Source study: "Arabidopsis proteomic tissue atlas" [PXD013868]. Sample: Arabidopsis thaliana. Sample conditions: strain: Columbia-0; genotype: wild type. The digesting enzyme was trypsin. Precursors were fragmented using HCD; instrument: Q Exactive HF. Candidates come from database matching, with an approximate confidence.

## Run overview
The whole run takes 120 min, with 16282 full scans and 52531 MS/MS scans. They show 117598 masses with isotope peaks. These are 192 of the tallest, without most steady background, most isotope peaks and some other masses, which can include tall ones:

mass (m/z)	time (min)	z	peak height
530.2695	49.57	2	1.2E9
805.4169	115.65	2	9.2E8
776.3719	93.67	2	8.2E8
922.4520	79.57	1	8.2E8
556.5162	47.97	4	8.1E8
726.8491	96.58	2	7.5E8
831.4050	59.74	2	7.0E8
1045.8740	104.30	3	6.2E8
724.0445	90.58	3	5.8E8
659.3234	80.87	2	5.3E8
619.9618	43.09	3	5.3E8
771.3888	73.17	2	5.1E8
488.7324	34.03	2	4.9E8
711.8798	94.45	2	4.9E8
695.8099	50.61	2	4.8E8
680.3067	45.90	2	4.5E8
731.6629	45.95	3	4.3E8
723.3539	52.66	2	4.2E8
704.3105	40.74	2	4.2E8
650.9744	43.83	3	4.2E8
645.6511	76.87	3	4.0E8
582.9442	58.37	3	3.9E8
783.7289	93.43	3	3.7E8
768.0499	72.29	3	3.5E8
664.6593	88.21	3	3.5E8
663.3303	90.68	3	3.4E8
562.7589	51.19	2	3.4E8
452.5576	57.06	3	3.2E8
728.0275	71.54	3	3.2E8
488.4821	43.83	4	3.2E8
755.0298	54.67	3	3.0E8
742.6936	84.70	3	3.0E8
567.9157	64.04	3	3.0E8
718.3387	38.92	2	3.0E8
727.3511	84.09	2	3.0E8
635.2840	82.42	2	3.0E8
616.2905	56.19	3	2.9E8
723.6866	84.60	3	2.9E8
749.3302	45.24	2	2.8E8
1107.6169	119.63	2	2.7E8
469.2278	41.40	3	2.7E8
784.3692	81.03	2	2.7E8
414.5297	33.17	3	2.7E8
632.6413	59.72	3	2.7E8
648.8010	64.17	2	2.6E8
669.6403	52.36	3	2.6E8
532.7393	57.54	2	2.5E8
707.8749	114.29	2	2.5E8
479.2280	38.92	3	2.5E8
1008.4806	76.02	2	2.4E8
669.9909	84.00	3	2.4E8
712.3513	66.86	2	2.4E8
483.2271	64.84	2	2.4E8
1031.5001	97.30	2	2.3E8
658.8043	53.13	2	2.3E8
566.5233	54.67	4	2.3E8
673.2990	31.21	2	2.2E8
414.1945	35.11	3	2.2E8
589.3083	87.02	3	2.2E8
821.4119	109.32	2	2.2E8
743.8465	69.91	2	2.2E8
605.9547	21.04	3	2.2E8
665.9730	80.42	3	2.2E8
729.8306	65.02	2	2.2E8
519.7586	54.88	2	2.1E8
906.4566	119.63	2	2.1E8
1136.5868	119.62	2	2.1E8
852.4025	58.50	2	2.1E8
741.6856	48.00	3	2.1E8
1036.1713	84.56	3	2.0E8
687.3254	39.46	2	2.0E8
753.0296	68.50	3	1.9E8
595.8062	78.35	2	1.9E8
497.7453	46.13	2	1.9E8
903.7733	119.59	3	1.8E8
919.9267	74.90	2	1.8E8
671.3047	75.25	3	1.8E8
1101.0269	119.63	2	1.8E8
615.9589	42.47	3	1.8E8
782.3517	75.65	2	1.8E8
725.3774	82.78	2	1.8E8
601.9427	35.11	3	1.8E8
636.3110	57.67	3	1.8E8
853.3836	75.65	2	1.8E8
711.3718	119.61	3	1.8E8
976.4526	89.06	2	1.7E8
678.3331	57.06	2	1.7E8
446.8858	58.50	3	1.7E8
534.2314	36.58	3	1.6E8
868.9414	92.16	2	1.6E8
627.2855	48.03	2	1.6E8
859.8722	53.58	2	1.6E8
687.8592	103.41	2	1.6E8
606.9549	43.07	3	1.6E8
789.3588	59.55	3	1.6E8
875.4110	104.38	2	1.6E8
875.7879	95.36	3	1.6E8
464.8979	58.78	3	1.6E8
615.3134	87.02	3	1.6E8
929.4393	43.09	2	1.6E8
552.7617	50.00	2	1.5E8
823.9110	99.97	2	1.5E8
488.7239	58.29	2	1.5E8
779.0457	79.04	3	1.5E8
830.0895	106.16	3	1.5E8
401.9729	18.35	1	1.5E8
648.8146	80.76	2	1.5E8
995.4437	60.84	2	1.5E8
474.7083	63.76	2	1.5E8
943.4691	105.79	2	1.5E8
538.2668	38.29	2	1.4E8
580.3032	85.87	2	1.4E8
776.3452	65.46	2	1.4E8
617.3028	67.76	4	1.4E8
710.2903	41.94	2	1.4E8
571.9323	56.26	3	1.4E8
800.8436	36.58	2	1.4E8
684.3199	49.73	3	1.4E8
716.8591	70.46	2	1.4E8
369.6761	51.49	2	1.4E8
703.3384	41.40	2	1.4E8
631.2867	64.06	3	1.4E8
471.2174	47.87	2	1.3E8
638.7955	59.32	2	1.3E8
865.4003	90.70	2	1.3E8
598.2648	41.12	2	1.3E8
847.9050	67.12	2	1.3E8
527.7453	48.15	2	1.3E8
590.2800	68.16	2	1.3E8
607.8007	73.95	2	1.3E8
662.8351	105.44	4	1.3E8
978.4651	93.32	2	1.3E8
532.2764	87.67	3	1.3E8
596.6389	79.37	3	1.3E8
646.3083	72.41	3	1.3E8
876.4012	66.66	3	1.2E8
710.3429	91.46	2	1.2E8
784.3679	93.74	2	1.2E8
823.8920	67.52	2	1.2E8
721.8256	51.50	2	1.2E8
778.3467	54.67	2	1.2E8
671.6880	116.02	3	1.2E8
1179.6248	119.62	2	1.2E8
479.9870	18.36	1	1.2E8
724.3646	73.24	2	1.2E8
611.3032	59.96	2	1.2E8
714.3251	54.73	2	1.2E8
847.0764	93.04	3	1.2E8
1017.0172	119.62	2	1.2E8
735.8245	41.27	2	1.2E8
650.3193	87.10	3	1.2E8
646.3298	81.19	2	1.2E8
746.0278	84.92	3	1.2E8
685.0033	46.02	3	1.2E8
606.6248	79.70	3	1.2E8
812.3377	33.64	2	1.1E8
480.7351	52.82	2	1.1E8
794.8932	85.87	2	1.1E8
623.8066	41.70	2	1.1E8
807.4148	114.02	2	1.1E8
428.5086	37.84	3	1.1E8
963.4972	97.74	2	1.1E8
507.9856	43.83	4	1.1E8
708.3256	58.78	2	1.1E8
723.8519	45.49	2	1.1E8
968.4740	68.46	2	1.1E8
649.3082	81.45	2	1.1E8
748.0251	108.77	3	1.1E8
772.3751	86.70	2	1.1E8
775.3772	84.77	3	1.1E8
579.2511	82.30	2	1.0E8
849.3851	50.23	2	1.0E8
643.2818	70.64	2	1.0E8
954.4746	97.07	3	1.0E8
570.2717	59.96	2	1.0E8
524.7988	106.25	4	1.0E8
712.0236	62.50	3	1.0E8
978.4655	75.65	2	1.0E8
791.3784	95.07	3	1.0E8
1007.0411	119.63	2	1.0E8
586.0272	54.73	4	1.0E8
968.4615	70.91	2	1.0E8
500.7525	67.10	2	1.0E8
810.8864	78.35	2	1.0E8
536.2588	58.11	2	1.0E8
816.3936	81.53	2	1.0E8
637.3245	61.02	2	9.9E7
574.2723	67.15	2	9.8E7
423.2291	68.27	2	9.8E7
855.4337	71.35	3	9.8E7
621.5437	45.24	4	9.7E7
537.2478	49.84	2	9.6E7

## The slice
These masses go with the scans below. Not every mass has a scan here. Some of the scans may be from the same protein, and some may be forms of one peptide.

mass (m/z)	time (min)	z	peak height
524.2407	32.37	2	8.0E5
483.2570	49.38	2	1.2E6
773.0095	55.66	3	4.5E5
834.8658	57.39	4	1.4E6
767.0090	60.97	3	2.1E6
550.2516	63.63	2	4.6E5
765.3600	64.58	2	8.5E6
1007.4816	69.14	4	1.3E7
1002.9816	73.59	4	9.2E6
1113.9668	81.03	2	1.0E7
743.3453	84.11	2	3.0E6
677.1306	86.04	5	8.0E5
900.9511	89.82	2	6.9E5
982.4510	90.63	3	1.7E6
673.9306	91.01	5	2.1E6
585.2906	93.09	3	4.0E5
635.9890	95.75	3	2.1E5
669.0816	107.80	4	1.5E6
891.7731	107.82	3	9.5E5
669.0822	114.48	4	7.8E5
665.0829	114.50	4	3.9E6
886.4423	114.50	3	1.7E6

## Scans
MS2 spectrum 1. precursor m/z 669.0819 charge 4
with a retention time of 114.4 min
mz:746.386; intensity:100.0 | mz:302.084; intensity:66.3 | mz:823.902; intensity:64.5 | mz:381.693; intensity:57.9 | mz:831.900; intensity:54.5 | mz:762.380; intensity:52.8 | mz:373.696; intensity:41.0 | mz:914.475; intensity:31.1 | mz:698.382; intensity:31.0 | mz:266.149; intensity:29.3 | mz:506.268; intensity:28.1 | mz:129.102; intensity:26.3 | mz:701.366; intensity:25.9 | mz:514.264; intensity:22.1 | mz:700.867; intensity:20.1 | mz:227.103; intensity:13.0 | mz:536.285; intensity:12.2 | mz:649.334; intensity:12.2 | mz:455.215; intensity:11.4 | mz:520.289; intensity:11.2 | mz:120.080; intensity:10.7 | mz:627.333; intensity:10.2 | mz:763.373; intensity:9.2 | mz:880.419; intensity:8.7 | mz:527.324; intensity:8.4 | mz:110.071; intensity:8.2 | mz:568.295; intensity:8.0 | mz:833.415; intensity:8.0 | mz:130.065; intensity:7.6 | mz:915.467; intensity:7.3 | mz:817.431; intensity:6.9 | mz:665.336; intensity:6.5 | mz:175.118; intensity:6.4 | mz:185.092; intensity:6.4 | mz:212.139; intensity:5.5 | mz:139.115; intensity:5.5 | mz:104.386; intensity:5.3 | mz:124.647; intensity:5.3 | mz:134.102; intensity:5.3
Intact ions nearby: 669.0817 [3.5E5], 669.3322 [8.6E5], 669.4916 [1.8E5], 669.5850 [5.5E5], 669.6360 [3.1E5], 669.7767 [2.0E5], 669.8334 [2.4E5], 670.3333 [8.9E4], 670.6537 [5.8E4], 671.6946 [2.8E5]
Match: KLGIDDLVHFDFM(ox)DPPAPETLMR
ID confidence: high, 90%
Annotation: 110.071 = imm H | 120.080 = imm F | 175.118 = y_1 | 227.103 = internal PE | 266.149 = internal PPA | 373.696 = y_6++ | 506.268 = y_9++ | 520.289 = y_4 | 527.324 = b_5 | 627.333 = b_11++ | 649.334 = y_5 | 700.867 = b_12++ | 701.366 = b_12++ isotope | 746.386 = y_6 | 817.431 = y_7 | 831.900 = b_14++ | 880.419 = b_15++ | 914.475 = y_8

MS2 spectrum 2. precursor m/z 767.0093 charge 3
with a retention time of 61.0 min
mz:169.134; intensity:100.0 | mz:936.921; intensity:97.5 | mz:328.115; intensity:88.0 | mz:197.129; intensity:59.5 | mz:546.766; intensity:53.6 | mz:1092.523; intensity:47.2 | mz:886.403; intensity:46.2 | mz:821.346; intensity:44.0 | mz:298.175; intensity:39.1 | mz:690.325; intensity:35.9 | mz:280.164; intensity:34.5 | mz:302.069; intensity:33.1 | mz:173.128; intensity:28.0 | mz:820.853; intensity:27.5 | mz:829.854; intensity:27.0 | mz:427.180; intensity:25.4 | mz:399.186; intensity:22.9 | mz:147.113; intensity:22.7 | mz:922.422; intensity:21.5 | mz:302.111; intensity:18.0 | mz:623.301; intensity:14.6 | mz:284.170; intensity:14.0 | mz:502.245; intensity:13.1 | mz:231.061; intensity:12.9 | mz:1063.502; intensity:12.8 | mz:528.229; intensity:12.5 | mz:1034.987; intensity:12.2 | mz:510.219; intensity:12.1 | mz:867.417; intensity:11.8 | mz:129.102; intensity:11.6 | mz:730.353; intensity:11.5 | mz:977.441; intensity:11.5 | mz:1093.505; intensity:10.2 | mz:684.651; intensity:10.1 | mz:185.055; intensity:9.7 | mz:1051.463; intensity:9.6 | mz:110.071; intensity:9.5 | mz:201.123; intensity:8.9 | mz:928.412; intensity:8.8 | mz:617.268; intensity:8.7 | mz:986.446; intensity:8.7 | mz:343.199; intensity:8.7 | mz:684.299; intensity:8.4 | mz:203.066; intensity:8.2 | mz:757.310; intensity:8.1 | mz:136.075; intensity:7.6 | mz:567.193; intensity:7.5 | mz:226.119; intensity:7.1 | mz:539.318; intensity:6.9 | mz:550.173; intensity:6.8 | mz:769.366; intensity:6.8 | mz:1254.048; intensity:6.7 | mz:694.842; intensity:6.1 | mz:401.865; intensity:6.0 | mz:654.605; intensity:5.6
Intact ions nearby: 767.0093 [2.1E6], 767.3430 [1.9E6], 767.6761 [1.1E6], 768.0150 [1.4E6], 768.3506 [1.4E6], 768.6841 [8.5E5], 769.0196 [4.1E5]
Match: DDPVTLQYC(cam)DPQHIDSMHK
ID confidence: very high, 99%
Annotation: 110.071 = imm H | 129.102 = y_1-H2O | 136.075 = imm Y | 147.113 = y_1 | 169.134 = internal PV-CO | 173.128 = internal VT-CO | 197.129 = internal PV | 201.123 = internal VT | 203.066 = a_2 | 226.119 = internal PQ | 231.061 = b_2 | 280.164 = internal PVT-H2O | 284.170 = y_2 | 298.175 = internal PVT | 328.115 = b_3 | 343.199 = internal TLQ | 399.186 = a_4 | 427.180 = b_4 | 502.245 = y_4 | 510.219 = b_5-H2O | 528.229 = b_5 | 539.318 = internal PVTLQ | 546.766 = y_9++ | 617.268 = y_5 | 623.301 = b_6-H2O | 684.299 = y_11++ | 690.325 = y_17+++ | 730.353 = y_6 | 757.310 = y_12-NH3++ | 769.366 = b_7 | 820.853 = y_13-H2O++ | 821.346 = y_13-NH3++ | 829.854 = y_13++ | 867.417 = y_7 | 886.403 = y_14++ | 928.412 = y_15-NH3++ | 936.921 = y_15++ | 977.441 = y_16-H2O++ | 986.446 = y_16++ | 1034.987 = y_17++ | 1092.523 = y_9

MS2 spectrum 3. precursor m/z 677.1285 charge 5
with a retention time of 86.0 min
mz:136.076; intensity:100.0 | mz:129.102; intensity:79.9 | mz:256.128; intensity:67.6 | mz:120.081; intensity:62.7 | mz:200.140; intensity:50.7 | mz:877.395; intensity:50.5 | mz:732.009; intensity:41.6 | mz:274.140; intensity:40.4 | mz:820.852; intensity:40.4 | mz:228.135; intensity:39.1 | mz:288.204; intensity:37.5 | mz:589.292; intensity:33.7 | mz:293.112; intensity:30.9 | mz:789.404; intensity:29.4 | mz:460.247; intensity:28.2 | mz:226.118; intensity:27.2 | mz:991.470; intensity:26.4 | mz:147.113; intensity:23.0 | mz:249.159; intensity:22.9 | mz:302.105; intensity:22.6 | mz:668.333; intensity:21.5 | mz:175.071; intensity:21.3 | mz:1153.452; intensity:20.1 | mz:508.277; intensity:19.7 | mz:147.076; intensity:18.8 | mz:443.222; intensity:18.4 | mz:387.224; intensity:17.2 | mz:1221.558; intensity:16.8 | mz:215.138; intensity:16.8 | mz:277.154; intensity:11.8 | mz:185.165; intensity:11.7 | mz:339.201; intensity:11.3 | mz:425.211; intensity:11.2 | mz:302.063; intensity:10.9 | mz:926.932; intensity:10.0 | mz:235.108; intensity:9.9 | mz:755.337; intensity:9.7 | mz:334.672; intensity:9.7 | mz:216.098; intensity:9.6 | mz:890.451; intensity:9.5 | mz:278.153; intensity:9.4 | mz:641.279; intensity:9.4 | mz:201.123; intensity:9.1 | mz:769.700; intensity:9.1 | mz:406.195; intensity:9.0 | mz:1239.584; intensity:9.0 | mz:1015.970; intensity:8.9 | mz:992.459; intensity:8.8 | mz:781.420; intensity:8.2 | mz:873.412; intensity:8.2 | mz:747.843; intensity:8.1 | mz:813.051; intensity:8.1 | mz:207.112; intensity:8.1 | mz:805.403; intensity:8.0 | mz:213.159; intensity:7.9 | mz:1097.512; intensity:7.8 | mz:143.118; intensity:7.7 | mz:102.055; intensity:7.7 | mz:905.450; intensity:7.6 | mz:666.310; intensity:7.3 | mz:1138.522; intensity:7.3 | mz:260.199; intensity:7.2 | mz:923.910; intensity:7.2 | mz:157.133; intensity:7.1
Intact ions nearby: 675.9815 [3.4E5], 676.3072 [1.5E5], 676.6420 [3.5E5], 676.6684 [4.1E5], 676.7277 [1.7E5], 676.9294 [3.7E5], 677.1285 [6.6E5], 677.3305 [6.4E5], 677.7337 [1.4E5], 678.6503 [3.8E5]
Match: NLSQPQLYELYALTNHYGGM(ox)GSGHYTAHIK picked at isotope +2
ID confidence: high, 90%
Annotation: 102.055 = imm E | 129.102 = y_1-H2O | 136.076 = imm Y | 147.113 = y_1 | 200.140 = a_2 | 228.135 = b_2 | 260.199 = y_2 | 339.201 = internal PQL | 406.195 = internal LYE | 425.211 = b_4-H2O | 443.222 = b_4 | 666.310 = y_13++ | 668.333 = b_6 | 732.009 = y_20+++ | 747.843 = y_14++ | 769.700 = y_21+++ | 781.420 = b_7 | 923.910 = y_17++ | 1015.970 = y_19++ | 1097.512 = y_20++

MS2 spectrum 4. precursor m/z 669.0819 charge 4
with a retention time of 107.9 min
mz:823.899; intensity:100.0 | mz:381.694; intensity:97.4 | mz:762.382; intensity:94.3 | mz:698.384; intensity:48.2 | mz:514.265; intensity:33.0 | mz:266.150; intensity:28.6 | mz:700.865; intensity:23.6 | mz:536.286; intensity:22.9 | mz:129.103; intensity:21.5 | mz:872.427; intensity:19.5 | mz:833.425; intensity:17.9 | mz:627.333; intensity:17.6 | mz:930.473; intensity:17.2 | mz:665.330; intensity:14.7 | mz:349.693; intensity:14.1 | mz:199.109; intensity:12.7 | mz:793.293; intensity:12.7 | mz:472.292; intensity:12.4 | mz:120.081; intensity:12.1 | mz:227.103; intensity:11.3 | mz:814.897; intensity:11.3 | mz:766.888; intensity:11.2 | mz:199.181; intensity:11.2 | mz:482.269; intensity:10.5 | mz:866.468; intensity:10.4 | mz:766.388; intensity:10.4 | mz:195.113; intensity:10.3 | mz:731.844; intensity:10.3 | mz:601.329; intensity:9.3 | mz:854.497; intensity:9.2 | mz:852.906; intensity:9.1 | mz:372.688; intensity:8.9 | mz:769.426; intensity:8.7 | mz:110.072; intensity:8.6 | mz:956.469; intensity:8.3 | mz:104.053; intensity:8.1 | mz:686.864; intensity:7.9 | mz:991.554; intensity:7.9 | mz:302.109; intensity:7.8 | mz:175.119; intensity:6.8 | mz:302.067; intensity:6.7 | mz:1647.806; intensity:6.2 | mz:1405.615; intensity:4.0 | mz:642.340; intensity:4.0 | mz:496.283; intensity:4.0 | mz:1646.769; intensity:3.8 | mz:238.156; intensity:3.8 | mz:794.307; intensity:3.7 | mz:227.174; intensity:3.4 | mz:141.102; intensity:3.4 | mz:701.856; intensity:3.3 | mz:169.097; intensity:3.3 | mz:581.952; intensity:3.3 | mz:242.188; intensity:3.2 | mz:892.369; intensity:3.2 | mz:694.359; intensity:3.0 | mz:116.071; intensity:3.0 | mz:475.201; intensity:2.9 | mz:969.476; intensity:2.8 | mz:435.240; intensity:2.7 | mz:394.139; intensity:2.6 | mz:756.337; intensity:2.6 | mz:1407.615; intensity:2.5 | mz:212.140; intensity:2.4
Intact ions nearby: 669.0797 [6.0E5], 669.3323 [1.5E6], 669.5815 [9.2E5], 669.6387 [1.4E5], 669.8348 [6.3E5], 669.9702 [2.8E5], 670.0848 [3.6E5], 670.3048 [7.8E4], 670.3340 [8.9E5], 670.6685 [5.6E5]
Same precursor as scan 1, but 6 min earlier. A modification may sit on another residue here, which would move the fragments between the two sites. The peaks in common include scan 1's b_11++, b_12++ and y_1.
Match: KLGIDDLVHFDFMDPPAPETLM(ox)R
ID confidence: very high, 99%
Annotation: 104.053 = imm M | 110.072 = imm H | 120.081 = imm F | 141.102 = b_3-H2O++ | 169.097 = internal PA | 175.119 = y_1 | 195.113 = internal PP | 199.109 = internal PE-CO | 227.103 = internal PE | 242.188 = b_2 | 266.150 = internal PPA | 349.693 = y_6-CH4SO++ | 372.688 = y_6-H2O++ | 381.694 = y_6++ | 435.240 = y_3 | 472.292 = y_4-CH4SO | 482.269 = y_9-CH4SO++ | 496.283 = b_9++ | 514.265 = y_9++ | 536.286 = y_4 | 581.952 = b_15+++ | 601.329 = y_5-CH4SO | 627.333 = b_11++ | 642.340 = b_6 | 665.330 = y_5 | 698.384 = y_6-CH4SO | 700.865 = b_12++ | 762.382 = y_6 | 766.388 = b_13++ | 766.888 = b_13++ isotope | 769.426 = y_7-CH4SO | 814.897 = b_14-H2O++ | 823.899 = b_14++ | 833.425 = y_7 | 854.497 = b_8 | 872.427 = b_15++ | 930.473 = y_8 | 956.469 = b_17++ | 991.554 = b_9

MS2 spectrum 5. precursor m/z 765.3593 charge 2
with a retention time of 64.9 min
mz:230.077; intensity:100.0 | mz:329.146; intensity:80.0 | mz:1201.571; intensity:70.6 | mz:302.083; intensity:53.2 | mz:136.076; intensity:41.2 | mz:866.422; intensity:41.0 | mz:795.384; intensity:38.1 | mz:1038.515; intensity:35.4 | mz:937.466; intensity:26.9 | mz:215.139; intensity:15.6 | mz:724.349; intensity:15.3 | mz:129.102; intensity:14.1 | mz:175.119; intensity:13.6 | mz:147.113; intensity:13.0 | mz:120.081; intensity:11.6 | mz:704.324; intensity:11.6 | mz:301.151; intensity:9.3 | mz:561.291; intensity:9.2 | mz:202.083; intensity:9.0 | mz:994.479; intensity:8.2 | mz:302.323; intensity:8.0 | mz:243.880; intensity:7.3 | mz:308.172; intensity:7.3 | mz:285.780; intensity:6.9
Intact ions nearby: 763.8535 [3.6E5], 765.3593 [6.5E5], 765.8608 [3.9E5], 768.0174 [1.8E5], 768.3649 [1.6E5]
Match: NDVYTAAAYGDLEK
ID confidence: very high, 99%
Annotation: 129.102 = y_1-H2O | 136.076 = imm Y | 147.113 = y_1 | 202.083 = a_2 | 230.077 = b_2 | 301.151 = a_3 | 329.146 = b_3 | 561.291 = y_5 | 724.349 = y_6 | 795.384 = y_7 | 866.422 = y_8 | 937.466 = y_9 | 1038.515 = y_10 | 1201.571 = y_11

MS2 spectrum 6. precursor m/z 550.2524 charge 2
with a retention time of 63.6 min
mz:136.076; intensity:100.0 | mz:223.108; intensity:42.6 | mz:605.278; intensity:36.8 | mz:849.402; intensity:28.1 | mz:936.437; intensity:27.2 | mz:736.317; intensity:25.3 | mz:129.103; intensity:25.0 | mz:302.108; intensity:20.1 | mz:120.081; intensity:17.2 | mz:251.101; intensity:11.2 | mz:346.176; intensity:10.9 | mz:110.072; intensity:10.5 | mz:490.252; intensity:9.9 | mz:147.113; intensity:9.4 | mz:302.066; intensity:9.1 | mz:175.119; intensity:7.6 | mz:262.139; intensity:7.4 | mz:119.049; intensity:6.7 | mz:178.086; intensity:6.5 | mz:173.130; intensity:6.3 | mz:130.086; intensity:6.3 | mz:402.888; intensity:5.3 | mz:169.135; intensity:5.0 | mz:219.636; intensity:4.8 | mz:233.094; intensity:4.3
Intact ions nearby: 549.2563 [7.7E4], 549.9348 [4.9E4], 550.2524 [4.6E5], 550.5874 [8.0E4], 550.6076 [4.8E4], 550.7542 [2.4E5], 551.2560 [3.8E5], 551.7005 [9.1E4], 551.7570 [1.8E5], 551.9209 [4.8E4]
Match: YSLMN(deam)DLDK
ID confidence: very high, 98%
Annotation: 129.103 = y_1-H2O | 130.086 = y_1-NH3 | 136.076 = imm Y | 147.113 = y_1 | 223.108 = a_2 | 233.094 = b_2-H2O | 251.101 = b_2 | 262.139 = y_2 | 346.176 = b_3-H2O | 490.252 = y_4 | 605.278 = y_5 | 736.317 = y_6 | 849.402 = y_7 | 936.437 = y_8

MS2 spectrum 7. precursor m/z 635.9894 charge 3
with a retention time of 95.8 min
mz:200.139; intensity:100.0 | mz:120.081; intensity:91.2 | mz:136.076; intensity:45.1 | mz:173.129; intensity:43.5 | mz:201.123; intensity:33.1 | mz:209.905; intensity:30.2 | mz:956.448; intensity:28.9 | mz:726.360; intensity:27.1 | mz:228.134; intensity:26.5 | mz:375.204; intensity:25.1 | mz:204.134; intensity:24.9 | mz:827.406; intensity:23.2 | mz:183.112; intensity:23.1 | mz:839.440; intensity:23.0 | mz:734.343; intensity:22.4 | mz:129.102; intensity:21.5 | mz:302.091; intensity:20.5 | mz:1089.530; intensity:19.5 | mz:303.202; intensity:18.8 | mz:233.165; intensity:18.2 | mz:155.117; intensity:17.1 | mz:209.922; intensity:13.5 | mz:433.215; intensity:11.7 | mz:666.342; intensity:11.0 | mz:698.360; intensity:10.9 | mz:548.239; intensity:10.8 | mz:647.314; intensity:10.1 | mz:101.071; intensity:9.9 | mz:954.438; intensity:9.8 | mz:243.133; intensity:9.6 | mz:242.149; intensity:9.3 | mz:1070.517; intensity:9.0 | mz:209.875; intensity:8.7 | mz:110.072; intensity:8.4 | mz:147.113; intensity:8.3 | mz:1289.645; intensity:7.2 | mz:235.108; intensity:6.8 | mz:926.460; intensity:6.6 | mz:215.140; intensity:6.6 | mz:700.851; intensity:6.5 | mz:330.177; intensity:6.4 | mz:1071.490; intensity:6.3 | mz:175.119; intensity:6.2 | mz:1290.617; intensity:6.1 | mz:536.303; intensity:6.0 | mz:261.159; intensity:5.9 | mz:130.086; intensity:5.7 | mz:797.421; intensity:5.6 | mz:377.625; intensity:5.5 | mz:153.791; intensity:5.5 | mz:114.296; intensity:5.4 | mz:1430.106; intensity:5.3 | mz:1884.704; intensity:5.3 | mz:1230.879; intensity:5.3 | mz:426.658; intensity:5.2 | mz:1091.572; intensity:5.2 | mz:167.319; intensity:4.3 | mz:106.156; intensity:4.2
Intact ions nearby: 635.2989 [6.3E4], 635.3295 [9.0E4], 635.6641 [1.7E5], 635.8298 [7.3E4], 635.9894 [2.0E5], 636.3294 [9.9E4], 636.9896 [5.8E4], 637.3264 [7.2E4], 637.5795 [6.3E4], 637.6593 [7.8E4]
Match: HVNFVELLGYSVDGNSR
ID confidence: very high, 99%
Annotation: 110.072 = imm H | 120.081 = imm F | 136.076 = imm Y | 175.119 = y_1 | 433.215 = y_4 | 548.239 = y_5 | 647.314 = y_6 | 698.360 = a_6 | 726.360 = b_6 | 734.343 = y_7 | 839.440 = b_7 | 954.438 = y_9

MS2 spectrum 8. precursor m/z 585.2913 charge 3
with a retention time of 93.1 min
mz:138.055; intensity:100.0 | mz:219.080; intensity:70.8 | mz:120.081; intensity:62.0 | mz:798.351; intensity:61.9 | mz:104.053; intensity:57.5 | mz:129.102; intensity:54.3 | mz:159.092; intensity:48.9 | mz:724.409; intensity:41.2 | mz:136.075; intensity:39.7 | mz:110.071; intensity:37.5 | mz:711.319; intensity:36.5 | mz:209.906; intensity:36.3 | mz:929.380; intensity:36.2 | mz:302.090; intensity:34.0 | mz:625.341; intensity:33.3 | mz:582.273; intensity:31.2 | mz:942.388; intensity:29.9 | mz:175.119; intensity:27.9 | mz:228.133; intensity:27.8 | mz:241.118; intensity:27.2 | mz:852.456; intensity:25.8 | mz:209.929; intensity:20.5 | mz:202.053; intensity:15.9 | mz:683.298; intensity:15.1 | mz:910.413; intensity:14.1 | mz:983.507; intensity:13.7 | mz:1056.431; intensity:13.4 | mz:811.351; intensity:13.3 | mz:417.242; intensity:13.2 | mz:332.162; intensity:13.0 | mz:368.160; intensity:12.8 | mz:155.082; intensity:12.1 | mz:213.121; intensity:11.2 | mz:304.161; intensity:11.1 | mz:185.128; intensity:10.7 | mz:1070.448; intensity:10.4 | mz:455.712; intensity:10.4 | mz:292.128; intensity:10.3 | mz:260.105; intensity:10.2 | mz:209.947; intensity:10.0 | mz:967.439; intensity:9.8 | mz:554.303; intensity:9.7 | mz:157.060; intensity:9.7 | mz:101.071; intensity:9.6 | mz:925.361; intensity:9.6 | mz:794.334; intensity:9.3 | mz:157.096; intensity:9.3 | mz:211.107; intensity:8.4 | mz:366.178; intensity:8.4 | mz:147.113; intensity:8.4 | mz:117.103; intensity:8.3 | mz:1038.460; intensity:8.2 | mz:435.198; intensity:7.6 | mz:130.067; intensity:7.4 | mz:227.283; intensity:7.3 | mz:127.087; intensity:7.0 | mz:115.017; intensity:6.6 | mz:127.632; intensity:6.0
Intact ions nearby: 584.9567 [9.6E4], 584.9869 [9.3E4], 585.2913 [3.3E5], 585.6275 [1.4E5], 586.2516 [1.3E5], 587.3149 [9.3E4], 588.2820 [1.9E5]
Match: AM(ox)LAGYFMQVAHLER picked at isotope +1
ID confidence: very high, 99%
Annotation: 101.071 = imm Q | 104.053 = imm M | 110.071 = imm H | 120.081 = imm F | 136.075 = imm Y | 155.082 = b_2-CH4SO | 175.119 = y_1 | 219.080 = b_2 | 292.128 = internal AGY | 304.161 = y_2 | 332.162 = b_3 | 368.160 = internal GYF | 417.242 = y_3 | 554.303 = y_4 | 625.341 = y_5 | 724.409 = y_6 | 983.507 = y_8

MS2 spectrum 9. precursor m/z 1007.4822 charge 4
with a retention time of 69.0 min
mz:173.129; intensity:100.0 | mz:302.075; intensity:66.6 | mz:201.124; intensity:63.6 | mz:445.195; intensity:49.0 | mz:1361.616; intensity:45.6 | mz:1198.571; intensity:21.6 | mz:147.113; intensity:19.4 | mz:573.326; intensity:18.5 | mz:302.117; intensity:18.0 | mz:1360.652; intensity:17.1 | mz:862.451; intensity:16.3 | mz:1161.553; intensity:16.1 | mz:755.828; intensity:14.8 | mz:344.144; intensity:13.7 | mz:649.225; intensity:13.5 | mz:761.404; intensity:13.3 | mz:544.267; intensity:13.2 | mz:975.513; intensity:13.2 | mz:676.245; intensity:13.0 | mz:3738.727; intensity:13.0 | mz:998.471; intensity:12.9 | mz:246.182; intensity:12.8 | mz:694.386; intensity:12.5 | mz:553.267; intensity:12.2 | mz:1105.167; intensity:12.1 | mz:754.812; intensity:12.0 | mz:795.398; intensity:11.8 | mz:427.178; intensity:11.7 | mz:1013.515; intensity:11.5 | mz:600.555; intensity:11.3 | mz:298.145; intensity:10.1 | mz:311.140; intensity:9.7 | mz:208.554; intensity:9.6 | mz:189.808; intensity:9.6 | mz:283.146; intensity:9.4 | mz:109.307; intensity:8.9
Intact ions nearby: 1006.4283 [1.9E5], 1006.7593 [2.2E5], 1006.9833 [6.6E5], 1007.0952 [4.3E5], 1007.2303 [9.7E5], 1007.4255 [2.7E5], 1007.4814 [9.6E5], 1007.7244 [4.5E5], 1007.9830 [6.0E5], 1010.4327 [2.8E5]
Match: TVEDVGTNNM(ox)ETDTLVSHPENHLVANSELTSTPVTEK picked at isotope +2
ID confidence: low, 55%
Annotation: 147.113 = y_1 | 173.129 = a_2 | 201.124 = b_2 | 344.144 = internal VED | 427.178 = b_4-H2O | 445.195 = b_4 | 544.267 = b_5 | 573.326 = y_5 | 761.404 = y_7 | 862.451 = y_8 | 1360.652 = b_25++

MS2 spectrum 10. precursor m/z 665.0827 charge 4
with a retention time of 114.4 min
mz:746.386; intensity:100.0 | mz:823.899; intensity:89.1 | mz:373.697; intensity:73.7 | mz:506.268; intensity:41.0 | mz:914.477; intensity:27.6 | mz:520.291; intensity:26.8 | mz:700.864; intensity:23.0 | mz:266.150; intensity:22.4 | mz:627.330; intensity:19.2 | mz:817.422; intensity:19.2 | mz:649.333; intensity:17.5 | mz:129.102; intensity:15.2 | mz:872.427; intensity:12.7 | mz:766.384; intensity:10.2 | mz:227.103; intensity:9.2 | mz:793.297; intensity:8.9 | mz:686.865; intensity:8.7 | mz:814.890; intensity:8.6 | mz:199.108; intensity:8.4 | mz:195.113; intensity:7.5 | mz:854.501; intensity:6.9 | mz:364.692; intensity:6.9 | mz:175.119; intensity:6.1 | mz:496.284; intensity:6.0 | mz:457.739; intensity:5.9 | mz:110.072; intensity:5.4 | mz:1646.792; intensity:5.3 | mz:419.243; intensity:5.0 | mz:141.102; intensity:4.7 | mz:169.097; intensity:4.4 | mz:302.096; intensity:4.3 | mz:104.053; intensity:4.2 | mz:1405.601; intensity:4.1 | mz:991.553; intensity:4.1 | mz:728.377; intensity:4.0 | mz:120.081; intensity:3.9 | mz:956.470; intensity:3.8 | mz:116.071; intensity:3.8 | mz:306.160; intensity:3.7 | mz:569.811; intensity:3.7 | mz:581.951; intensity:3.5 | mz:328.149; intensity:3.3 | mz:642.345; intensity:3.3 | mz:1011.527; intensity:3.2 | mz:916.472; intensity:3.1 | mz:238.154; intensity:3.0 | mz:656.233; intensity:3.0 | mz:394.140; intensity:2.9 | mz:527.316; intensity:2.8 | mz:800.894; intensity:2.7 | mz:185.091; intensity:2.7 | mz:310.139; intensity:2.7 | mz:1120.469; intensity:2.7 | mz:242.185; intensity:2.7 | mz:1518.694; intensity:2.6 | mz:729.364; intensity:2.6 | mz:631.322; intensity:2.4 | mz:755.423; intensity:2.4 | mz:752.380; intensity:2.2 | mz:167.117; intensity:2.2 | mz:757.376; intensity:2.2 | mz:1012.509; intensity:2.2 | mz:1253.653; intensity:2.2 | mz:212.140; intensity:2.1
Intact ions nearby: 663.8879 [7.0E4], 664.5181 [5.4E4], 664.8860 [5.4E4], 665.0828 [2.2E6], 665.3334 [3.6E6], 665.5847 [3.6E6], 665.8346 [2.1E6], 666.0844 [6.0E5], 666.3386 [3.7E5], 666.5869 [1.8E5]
Compared with scan 1, the neutral mass is about 16.00 Da lighter. The peaks in common include that scan's y_1, y_4, y_5, y_6, y_6++, y_7, y_8 and y_9++. Shifted by that mass, divided by the ion's charge: scan 1's b_14++ to 823.899, b_15++ to 872.427.
Match: KLGIDDLVHFDFMDPPAPETLMR
ID confidence: very high, 99%
Annotation: 104.053 = imm M | 110.072 = imm H | 120.081 = imm F | 141.102 = b_3-H2O++ | 167.117 = internal PP-CO | 169.097 = internal PA | 175.119 = y_1 | 195.113 = internal PP | 199.108 = internal PE-CO | 227.103 = internal PE | 242.185 = b_2 | 266.150 = internal PPA | 306.160 = y_2 | 310.139 = internal DPP | 328.149 = internal PET | 364.692 = y_6-H2O++ | 373.697 = y_6++ | 394.140 = internal DFM | 419.243 = y_3 | 457.739 = y_8++ | 496.284 = b_9++ | 506.268 = y_9++ | 520.291 = y_4 | 527.316 = b_5 | 569.811 = b_10++ | 581.951 = b_15+++ | 627.330 = b_11++ | 631.322 = y_5-H2O | 642.345 = b_6 | 649.333 = y_5 | 700.864 = b_12++ | 728.377 = y_6-H2O | 729.364 = y_6-NH3 | 746.386 = y_6 | 755.423 = b_7 | 757.376 = b_13-H2O++ | 766.384 = b_13++ | 814.890 = b_14-H2O++ | 817.422 = y_7 | 823.899 = b_14++ | 854.501 = b_8 | 872.427 = b_15++ | 914.477 = y_8 | 956.470 = b_17++ | 991.553 = b_9 | 1011.527 = y_9 | 1253.653 = b_11 | 1646.792 = b_14

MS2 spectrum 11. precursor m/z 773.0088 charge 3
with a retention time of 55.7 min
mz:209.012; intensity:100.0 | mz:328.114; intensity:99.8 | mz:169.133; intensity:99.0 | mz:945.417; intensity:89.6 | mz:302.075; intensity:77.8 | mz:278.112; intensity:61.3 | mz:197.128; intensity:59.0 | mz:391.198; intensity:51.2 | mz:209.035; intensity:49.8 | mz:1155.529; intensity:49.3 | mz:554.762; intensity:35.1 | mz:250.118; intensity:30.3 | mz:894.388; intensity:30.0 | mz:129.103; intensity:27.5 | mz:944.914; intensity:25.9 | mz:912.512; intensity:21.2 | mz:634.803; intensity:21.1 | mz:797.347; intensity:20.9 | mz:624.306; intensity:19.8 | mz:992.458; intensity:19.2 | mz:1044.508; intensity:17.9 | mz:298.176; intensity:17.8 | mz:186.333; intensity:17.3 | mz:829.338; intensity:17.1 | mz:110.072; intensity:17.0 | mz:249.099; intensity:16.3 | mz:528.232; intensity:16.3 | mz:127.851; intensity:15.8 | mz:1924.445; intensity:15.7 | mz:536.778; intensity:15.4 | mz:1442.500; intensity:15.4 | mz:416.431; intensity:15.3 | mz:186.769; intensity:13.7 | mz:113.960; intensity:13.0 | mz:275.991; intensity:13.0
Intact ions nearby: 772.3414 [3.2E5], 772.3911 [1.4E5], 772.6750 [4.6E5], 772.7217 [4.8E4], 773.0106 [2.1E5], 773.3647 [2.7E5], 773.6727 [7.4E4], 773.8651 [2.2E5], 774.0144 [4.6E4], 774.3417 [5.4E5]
Match: DDPVTLQYC(cam)DPQHIDSM(ox)HK picked at isotope +2
ID confidence: low, 60%
Annotation: 110.072 = imm H | 129.103 = y_1-H2O | 328.114 = b_3 | 528.232 = b_5 | 554.762 = y_9++ | 829.338 = y_13-NH3++ | 894.388 = y_14++ | 944.914 = y_15++ | 945.417 = y_15++ isotope

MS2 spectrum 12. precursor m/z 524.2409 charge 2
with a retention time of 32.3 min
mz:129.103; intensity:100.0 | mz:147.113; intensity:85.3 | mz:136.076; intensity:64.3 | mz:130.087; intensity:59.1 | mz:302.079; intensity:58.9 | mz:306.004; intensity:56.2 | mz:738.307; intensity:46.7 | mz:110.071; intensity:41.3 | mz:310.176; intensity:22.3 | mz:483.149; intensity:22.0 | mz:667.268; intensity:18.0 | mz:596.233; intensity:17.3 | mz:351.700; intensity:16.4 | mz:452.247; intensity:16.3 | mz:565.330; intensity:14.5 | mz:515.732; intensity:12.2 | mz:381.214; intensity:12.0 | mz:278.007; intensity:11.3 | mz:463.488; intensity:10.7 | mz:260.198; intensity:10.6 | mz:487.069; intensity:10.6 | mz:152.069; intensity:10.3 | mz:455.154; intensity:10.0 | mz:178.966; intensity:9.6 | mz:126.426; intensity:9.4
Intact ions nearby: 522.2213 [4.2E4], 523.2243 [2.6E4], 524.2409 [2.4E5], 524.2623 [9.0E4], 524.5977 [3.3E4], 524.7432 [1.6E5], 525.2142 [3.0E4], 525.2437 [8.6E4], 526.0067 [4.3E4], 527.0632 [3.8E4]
Match: DDDHLAAYK
ID confidence: very high, 99%
Annotation: 110.071 = imm H | 129.103 = y_1-H2O | 130.087 = y_1-NH3 | 136.076 = imm Y | 147.113 = y_1 | 310.176 = y_2 | 351.700 = y_6++ | 381.214 = y_3 | 452.247 = y_4 | 455.154 = a_4 | 483.149 = b_4 | 515.732 = precursor-NH3++ | 565.330 = y_5 | 596.233 = b_5 | 667.268 = b_6 | 738.307 = b_7

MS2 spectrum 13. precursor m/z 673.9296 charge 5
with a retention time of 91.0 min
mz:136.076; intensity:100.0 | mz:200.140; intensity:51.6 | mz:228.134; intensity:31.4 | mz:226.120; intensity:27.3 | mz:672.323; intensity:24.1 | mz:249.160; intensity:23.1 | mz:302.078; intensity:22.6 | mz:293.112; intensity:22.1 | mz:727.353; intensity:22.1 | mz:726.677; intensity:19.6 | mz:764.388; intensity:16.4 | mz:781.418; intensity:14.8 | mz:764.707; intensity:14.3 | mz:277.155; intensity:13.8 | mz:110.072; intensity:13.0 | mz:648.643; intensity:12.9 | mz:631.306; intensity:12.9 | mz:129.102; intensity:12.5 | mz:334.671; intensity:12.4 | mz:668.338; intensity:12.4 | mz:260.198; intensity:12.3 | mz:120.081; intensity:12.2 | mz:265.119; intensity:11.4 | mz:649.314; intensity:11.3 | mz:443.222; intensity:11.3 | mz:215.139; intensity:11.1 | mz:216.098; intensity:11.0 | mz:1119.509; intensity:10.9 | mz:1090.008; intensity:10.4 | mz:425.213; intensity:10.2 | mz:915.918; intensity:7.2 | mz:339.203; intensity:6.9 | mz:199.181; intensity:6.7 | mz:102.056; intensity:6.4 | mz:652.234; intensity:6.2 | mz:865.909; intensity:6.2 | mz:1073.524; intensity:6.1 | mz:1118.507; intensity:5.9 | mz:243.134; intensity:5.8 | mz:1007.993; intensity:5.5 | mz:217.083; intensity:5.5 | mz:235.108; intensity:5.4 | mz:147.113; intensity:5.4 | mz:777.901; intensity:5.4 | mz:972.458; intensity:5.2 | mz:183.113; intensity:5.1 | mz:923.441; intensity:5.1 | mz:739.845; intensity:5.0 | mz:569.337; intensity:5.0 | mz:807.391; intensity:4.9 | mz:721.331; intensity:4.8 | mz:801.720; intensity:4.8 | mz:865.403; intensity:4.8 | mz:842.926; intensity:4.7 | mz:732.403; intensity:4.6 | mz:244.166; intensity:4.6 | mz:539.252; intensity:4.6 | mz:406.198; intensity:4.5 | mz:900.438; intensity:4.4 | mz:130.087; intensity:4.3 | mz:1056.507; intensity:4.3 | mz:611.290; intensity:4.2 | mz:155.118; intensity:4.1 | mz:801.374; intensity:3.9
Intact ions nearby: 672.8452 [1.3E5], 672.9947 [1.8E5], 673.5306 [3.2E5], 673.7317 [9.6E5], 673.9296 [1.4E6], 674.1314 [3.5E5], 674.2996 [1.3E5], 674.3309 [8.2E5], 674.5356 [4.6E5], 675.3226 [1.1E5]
Match: NLSQPQLYELYALTNHYGGMGSGHYTAHIK picked at isotope +2
ID confidence: very high, 99%
Annotation: 102.056 = imm E | 110.072 = imm H | 129.102 = y_1-H2O | 130.087 = y_1-NH3 | 136.076 = imm Y | 147.113 = y_1 | 200.140 = a_2 | 215.139 = internal LT | 216.098 = internal SQ | 226.120 = internal QP | 228.134 = b_2 | 235.108 = internal YA | 243.134 = internal EL | 249.160 = internal LY-CO | 260.198 = y_2 | 265.119 = internal YT | 277.155 = internal LY | 293.112 = internal YE | 339.203 = internal PQL | 406.198 = internal LYE | 425.213 = b_4-H2O | 443.222 = b_4 | 539.252 = y_15+++ | 569.337 = y_5 | 631.306 = internal PQLYE | 648.643 = y_18+++ | 649.314 = y_13-H2O++ | 668.338 = b_6 | 672.323 = y_19+++ | 726.677 = y_20+++ | 732.403 = y_6 | 739.845 = y_14++ | 764.388 = b_7-NH3 | 781.418 = b_7 | 807.391 = y_22+++ | 865.403 = y_16++ | 865.909 = y_16++ isotope | 915.918 = y_17++ | 972.458 = y_18++ | 1056.507 = b_9-NH3 | 1073.524 = b_9

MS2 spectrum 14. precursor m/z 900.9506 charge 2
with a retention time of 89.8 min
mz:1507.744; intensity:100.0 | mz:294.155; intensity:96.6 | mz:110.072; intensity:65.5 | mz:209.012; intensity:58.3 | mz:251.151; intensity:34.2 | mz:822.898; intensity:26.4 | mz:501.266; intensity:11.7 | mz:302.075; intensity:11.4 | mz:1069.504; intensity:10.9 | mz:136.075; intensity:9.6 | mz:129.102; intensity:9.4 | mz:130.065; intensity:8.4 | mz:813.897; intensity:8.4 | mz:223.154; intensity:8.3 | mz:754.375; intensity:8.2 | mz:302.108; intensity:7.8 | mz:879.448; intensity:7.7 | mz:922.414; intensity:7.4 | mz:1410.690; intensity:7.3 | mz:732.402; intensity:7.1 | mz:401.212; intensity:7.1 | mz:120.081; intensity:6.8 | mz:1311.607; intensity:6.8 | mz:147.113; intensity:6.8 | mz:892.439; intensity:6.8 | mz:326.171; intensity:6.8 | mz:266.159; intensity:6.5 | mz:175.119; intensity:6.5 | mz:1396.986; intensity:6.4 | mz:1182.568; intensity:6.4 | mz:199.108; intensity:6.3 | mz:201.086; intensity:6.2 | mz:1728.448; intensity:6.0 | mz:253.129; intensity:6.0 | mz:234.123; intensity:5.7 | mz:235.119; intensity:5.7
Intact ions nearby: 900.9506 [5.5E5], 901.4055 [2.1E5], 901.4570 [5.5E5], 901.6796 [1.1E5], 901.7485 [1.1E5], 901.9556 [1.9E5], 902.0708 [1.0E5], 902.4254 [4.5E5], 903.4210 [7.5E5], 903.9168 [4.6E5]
Match: (carb)-LHPVEIFYTQEPER
ID confidence: moderate, 80%
Annotation: 110.072 = imm H | 120.081 = imm F | 129.102 = a_1 | 136.075 = imm Y | 175.119 = y_1 | 235.119 = internal HP | 266.159 = a_2 | 294.155 = b_2 | 326.171 = internal PVE | 401.212 = y_3 | 732.402 = b_6 | 754.375 = y_12++ | 813.897 = b_13++ | 822.898 = y_13++ | 892.439 = precursor-NH3++ | 922.414 = y_7 | 1069.504 = y_8 | 1182.568 = y_9 | 1311.607 = y_10 | 1410.690 = y_11 | 1507.744 = y_12

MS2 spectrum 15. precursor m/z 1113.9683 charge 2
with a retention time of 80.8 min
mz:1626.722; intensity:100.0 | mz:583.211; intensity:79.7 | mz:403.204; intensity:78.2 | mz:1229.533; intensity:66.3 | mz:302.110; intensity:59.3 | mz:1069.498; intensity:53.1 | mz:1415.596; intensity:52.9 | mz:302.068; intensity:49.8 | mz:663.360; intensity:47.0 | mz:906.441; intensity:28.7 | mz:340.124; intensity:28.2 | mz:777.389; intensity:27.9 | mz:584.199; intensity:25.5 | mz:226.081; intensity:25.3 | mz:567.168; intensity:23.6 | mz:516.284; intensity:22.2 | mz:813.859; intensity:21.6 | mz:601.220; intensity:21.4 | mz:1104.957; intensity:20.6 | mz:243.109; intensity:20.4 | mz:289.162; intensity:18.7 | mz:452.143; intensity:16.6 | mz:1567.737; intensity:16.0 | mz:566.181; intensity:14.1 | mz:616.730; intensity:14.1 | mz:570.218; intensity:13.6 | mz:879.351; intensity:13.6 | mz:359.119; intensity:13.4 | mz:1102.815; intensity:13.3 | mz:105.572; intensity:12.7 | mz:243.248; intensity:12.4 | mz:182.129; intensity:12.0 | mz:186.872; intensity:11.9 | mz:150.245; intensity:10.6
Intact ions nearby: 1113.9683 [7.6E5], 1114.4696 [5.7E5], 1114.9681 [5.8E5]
Match: QNNEDPNWC(cam)YENFINNR
ID confidence: very high, 99%
Annotation: 226.081 = b_2-NH3 | 243.109 = b_2 | 289.162 = y_2 | 340.124 = b_3-NH3 | 359.119 = internal NED | 403.204 = y_3 | 516.284 = y_4 | 583.211 = b_5-H2O | 584.199 = b_5-NH3 | 601.220 = b_5 | 663.360 = y_5 | 777.389 = y_6 | 813.859 = y_12++ | 906.441 = y_7 | 1069.498 = y_8 | 1104.957 = precursor-H2O++ | 1229.533 = y_9 | 1415.596 = y_10 | 1626.722 = y_12

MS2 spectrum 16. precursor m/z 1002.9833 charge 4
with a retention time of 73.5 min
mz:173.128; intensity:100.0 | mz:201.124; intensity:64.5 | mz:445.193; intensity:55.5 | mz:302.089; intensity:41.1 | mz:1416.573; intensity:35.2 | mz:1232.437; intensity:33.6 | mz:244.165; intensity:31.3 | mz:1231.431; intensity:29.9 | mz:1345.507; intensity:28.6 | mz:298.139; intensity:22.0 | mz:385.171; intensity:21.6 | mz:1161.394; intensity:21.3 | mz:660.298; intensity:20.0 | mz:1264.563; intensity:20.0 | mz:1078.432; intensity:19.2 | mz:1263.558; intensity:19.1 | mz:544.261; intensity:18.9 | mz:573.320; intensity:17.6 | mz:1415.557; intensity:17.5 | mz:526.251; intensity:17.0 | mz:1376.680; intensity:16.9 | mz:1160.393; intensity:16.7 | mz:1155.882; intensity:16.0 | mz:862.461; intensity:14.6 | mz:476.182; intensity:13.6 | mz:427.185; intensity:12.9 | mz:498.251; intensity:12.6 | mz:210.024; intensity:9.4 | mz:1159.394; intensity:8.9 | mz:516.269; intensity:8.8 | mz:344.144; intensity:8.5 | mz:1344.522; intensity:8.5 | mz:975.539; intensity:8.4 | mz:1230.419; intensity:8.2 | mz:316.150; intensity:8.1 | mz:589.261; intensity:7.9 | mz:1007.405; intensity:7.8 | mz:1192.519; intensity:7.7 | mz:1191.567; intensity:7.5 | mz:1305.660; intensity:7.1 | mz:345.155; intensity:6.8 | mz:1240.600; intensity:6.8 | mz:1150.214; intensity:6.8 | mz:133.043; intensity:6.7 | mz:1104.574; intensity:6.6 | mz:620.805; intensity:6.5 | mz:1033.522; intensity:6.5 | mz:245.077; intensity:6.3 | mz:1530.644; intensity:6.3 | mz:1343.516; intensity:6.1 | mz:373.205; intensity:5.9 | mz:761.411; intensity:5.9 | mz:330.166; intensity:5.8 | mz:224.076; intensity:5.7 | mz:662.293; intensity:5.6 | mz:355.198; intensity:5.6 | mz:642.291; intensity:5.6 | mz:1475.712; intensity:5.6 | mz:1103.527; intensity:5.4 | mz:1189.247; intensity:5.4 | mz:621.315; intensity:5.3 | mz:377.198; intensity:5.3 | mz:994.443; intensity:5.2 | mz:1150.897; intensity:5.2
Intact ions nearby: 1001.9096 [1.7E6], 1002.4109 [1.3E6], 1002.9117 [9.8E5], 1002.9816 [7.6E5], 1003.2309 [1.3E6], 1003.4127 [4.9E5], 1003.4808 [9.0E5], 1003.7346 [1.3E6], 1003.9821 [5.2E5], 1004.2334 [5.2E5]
Match: TVEDVGTNNMETDTLVSHPENHLVANSELTSTPVTEK
ID confidence: high, 90%
Annotation: 173.128 = a_2 | 201.124 = b_2 | 330.166 = b_3 | 344.144 = internal VED | 377.198 = y_3 | 427.185 = b_4-H2O | 445.193 = b_4 | 476.182 = internal NMET | 516.269 = a_5 | 526.251 = b_5-H2O | 544.261 = b_5 | 573.320 = y_5 | 761.411 = y_7 | 862.461 = y_8 | 975.539 = y_9 | 1033.522 = y_19++ | 1104.574 = y_10 | 1155.882 = y_32+++ | 1305.660 = y_12 | 1376.680 = y_13

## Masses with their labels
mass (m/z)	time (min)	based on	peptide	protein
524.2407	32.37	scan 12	DDDHLAAYK	UBP5
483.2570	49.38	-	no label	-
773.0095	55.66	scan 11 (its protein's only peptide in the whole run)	DDPVTLQYC(cam)DPQHIDSM(ox)HK picked at isotope +2 (uncertain)	peptidyl-tRNA hydrolase (A0A7G2FBQ3), if the peptide is right (rests on one peptide)
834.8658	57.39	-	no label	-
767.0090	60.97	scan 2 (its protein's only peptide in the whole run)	DDPVTLQYC(cam)DPQHIDSMHK	peptidyl-tRNA hydrolase (A0A7G2FBQ3) (rests on one peptide)
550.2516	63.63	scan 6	YSLMN(deam)DLDK	UBP5
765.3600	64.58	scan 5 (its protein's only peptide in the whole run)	NDVYTAAAYGDLEK	PAT24 (rests on one peptide)
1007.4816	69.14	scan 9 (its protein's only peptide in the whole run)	TVEDVGTNNM(ox)ETDTLVSHPENHLVANSELTSTPVTEK picked at isotope +2 (uncertain)	CIP41, if the peptide is right (rests on one peptide)
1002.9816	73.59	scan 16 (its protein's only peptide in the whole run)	TVEDVGTNNMETDTLVSHPENHLVANSELTSTPVTEK	CIP41 (rests on one peptide)
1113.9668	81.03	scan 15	QNNEDPNWC(cam)YENFINNR	At3g62310
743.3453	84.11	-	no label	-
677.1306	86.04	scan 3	NLSQPQLYELYALTNHYGGM(ox)GSGHYTAHIK picked at isotope +2	UBP5
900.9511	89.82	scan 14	(carb)-LHPVEIFYTQEPER (uncertain)	At3g62310 (or a close relative), if the peptide is right
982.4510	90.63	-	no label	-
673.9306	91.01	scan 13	NLSQPQLYELYALTNHYGGMGSGHYTAHIK picked at isotope +2	UBP5
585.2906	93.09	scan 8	AM(ox)LAGYFMQVAHLER picked at isotope +1	At3g62310 (or a close relative)
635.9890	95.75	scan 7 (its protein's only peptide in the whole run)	HVNFVELLGYSVDGNSR	hypothetical protein (A0A384KH06) (rests on one peptide)
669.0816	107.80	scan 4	KLGIDDLVHFDFMDPPAPETLM(ox)R	At3g62310 (or a close relative)
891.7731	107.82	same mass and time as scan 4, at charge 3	KLGIDDLVHFDFMDPPAPETLM(ox)R	At3g62310 (or a close relative)
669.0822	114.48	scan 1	KLGIDDLVHFDFM(ox)DPPAPETLMR	At3g62310 (or a close relative)
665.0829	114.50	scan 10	KLGIDDLVHFDFMDPPAPETLMR	At3g62310 (or a close relative)
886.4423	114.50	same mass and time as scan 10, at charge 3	KLGIDDLVHFDFMDPPAPETLMR	At3g62310 (or a close relative)

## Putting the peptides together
- Scans 1, 4, 8, 10 and 15: 3 peptides of Probable pre-mRNA-splicing factor ATP-dependent RNA helicase DEAH2 (At3g62310, Q9LZQ9). These scans cover residues 443-465, 563-579 and 619-633 of its 726 residues. 2 of the peptides could also come from a close relative. Scan 14 may belong here too.
- Scans 3, 6, 12 and 13: 3 peptides of Ubiquitin carboxyl-terminal hydrolase 5 (UBP5, O22207). These scans cover residues 212-220, 574-582 and 851-880 of its 924 residues.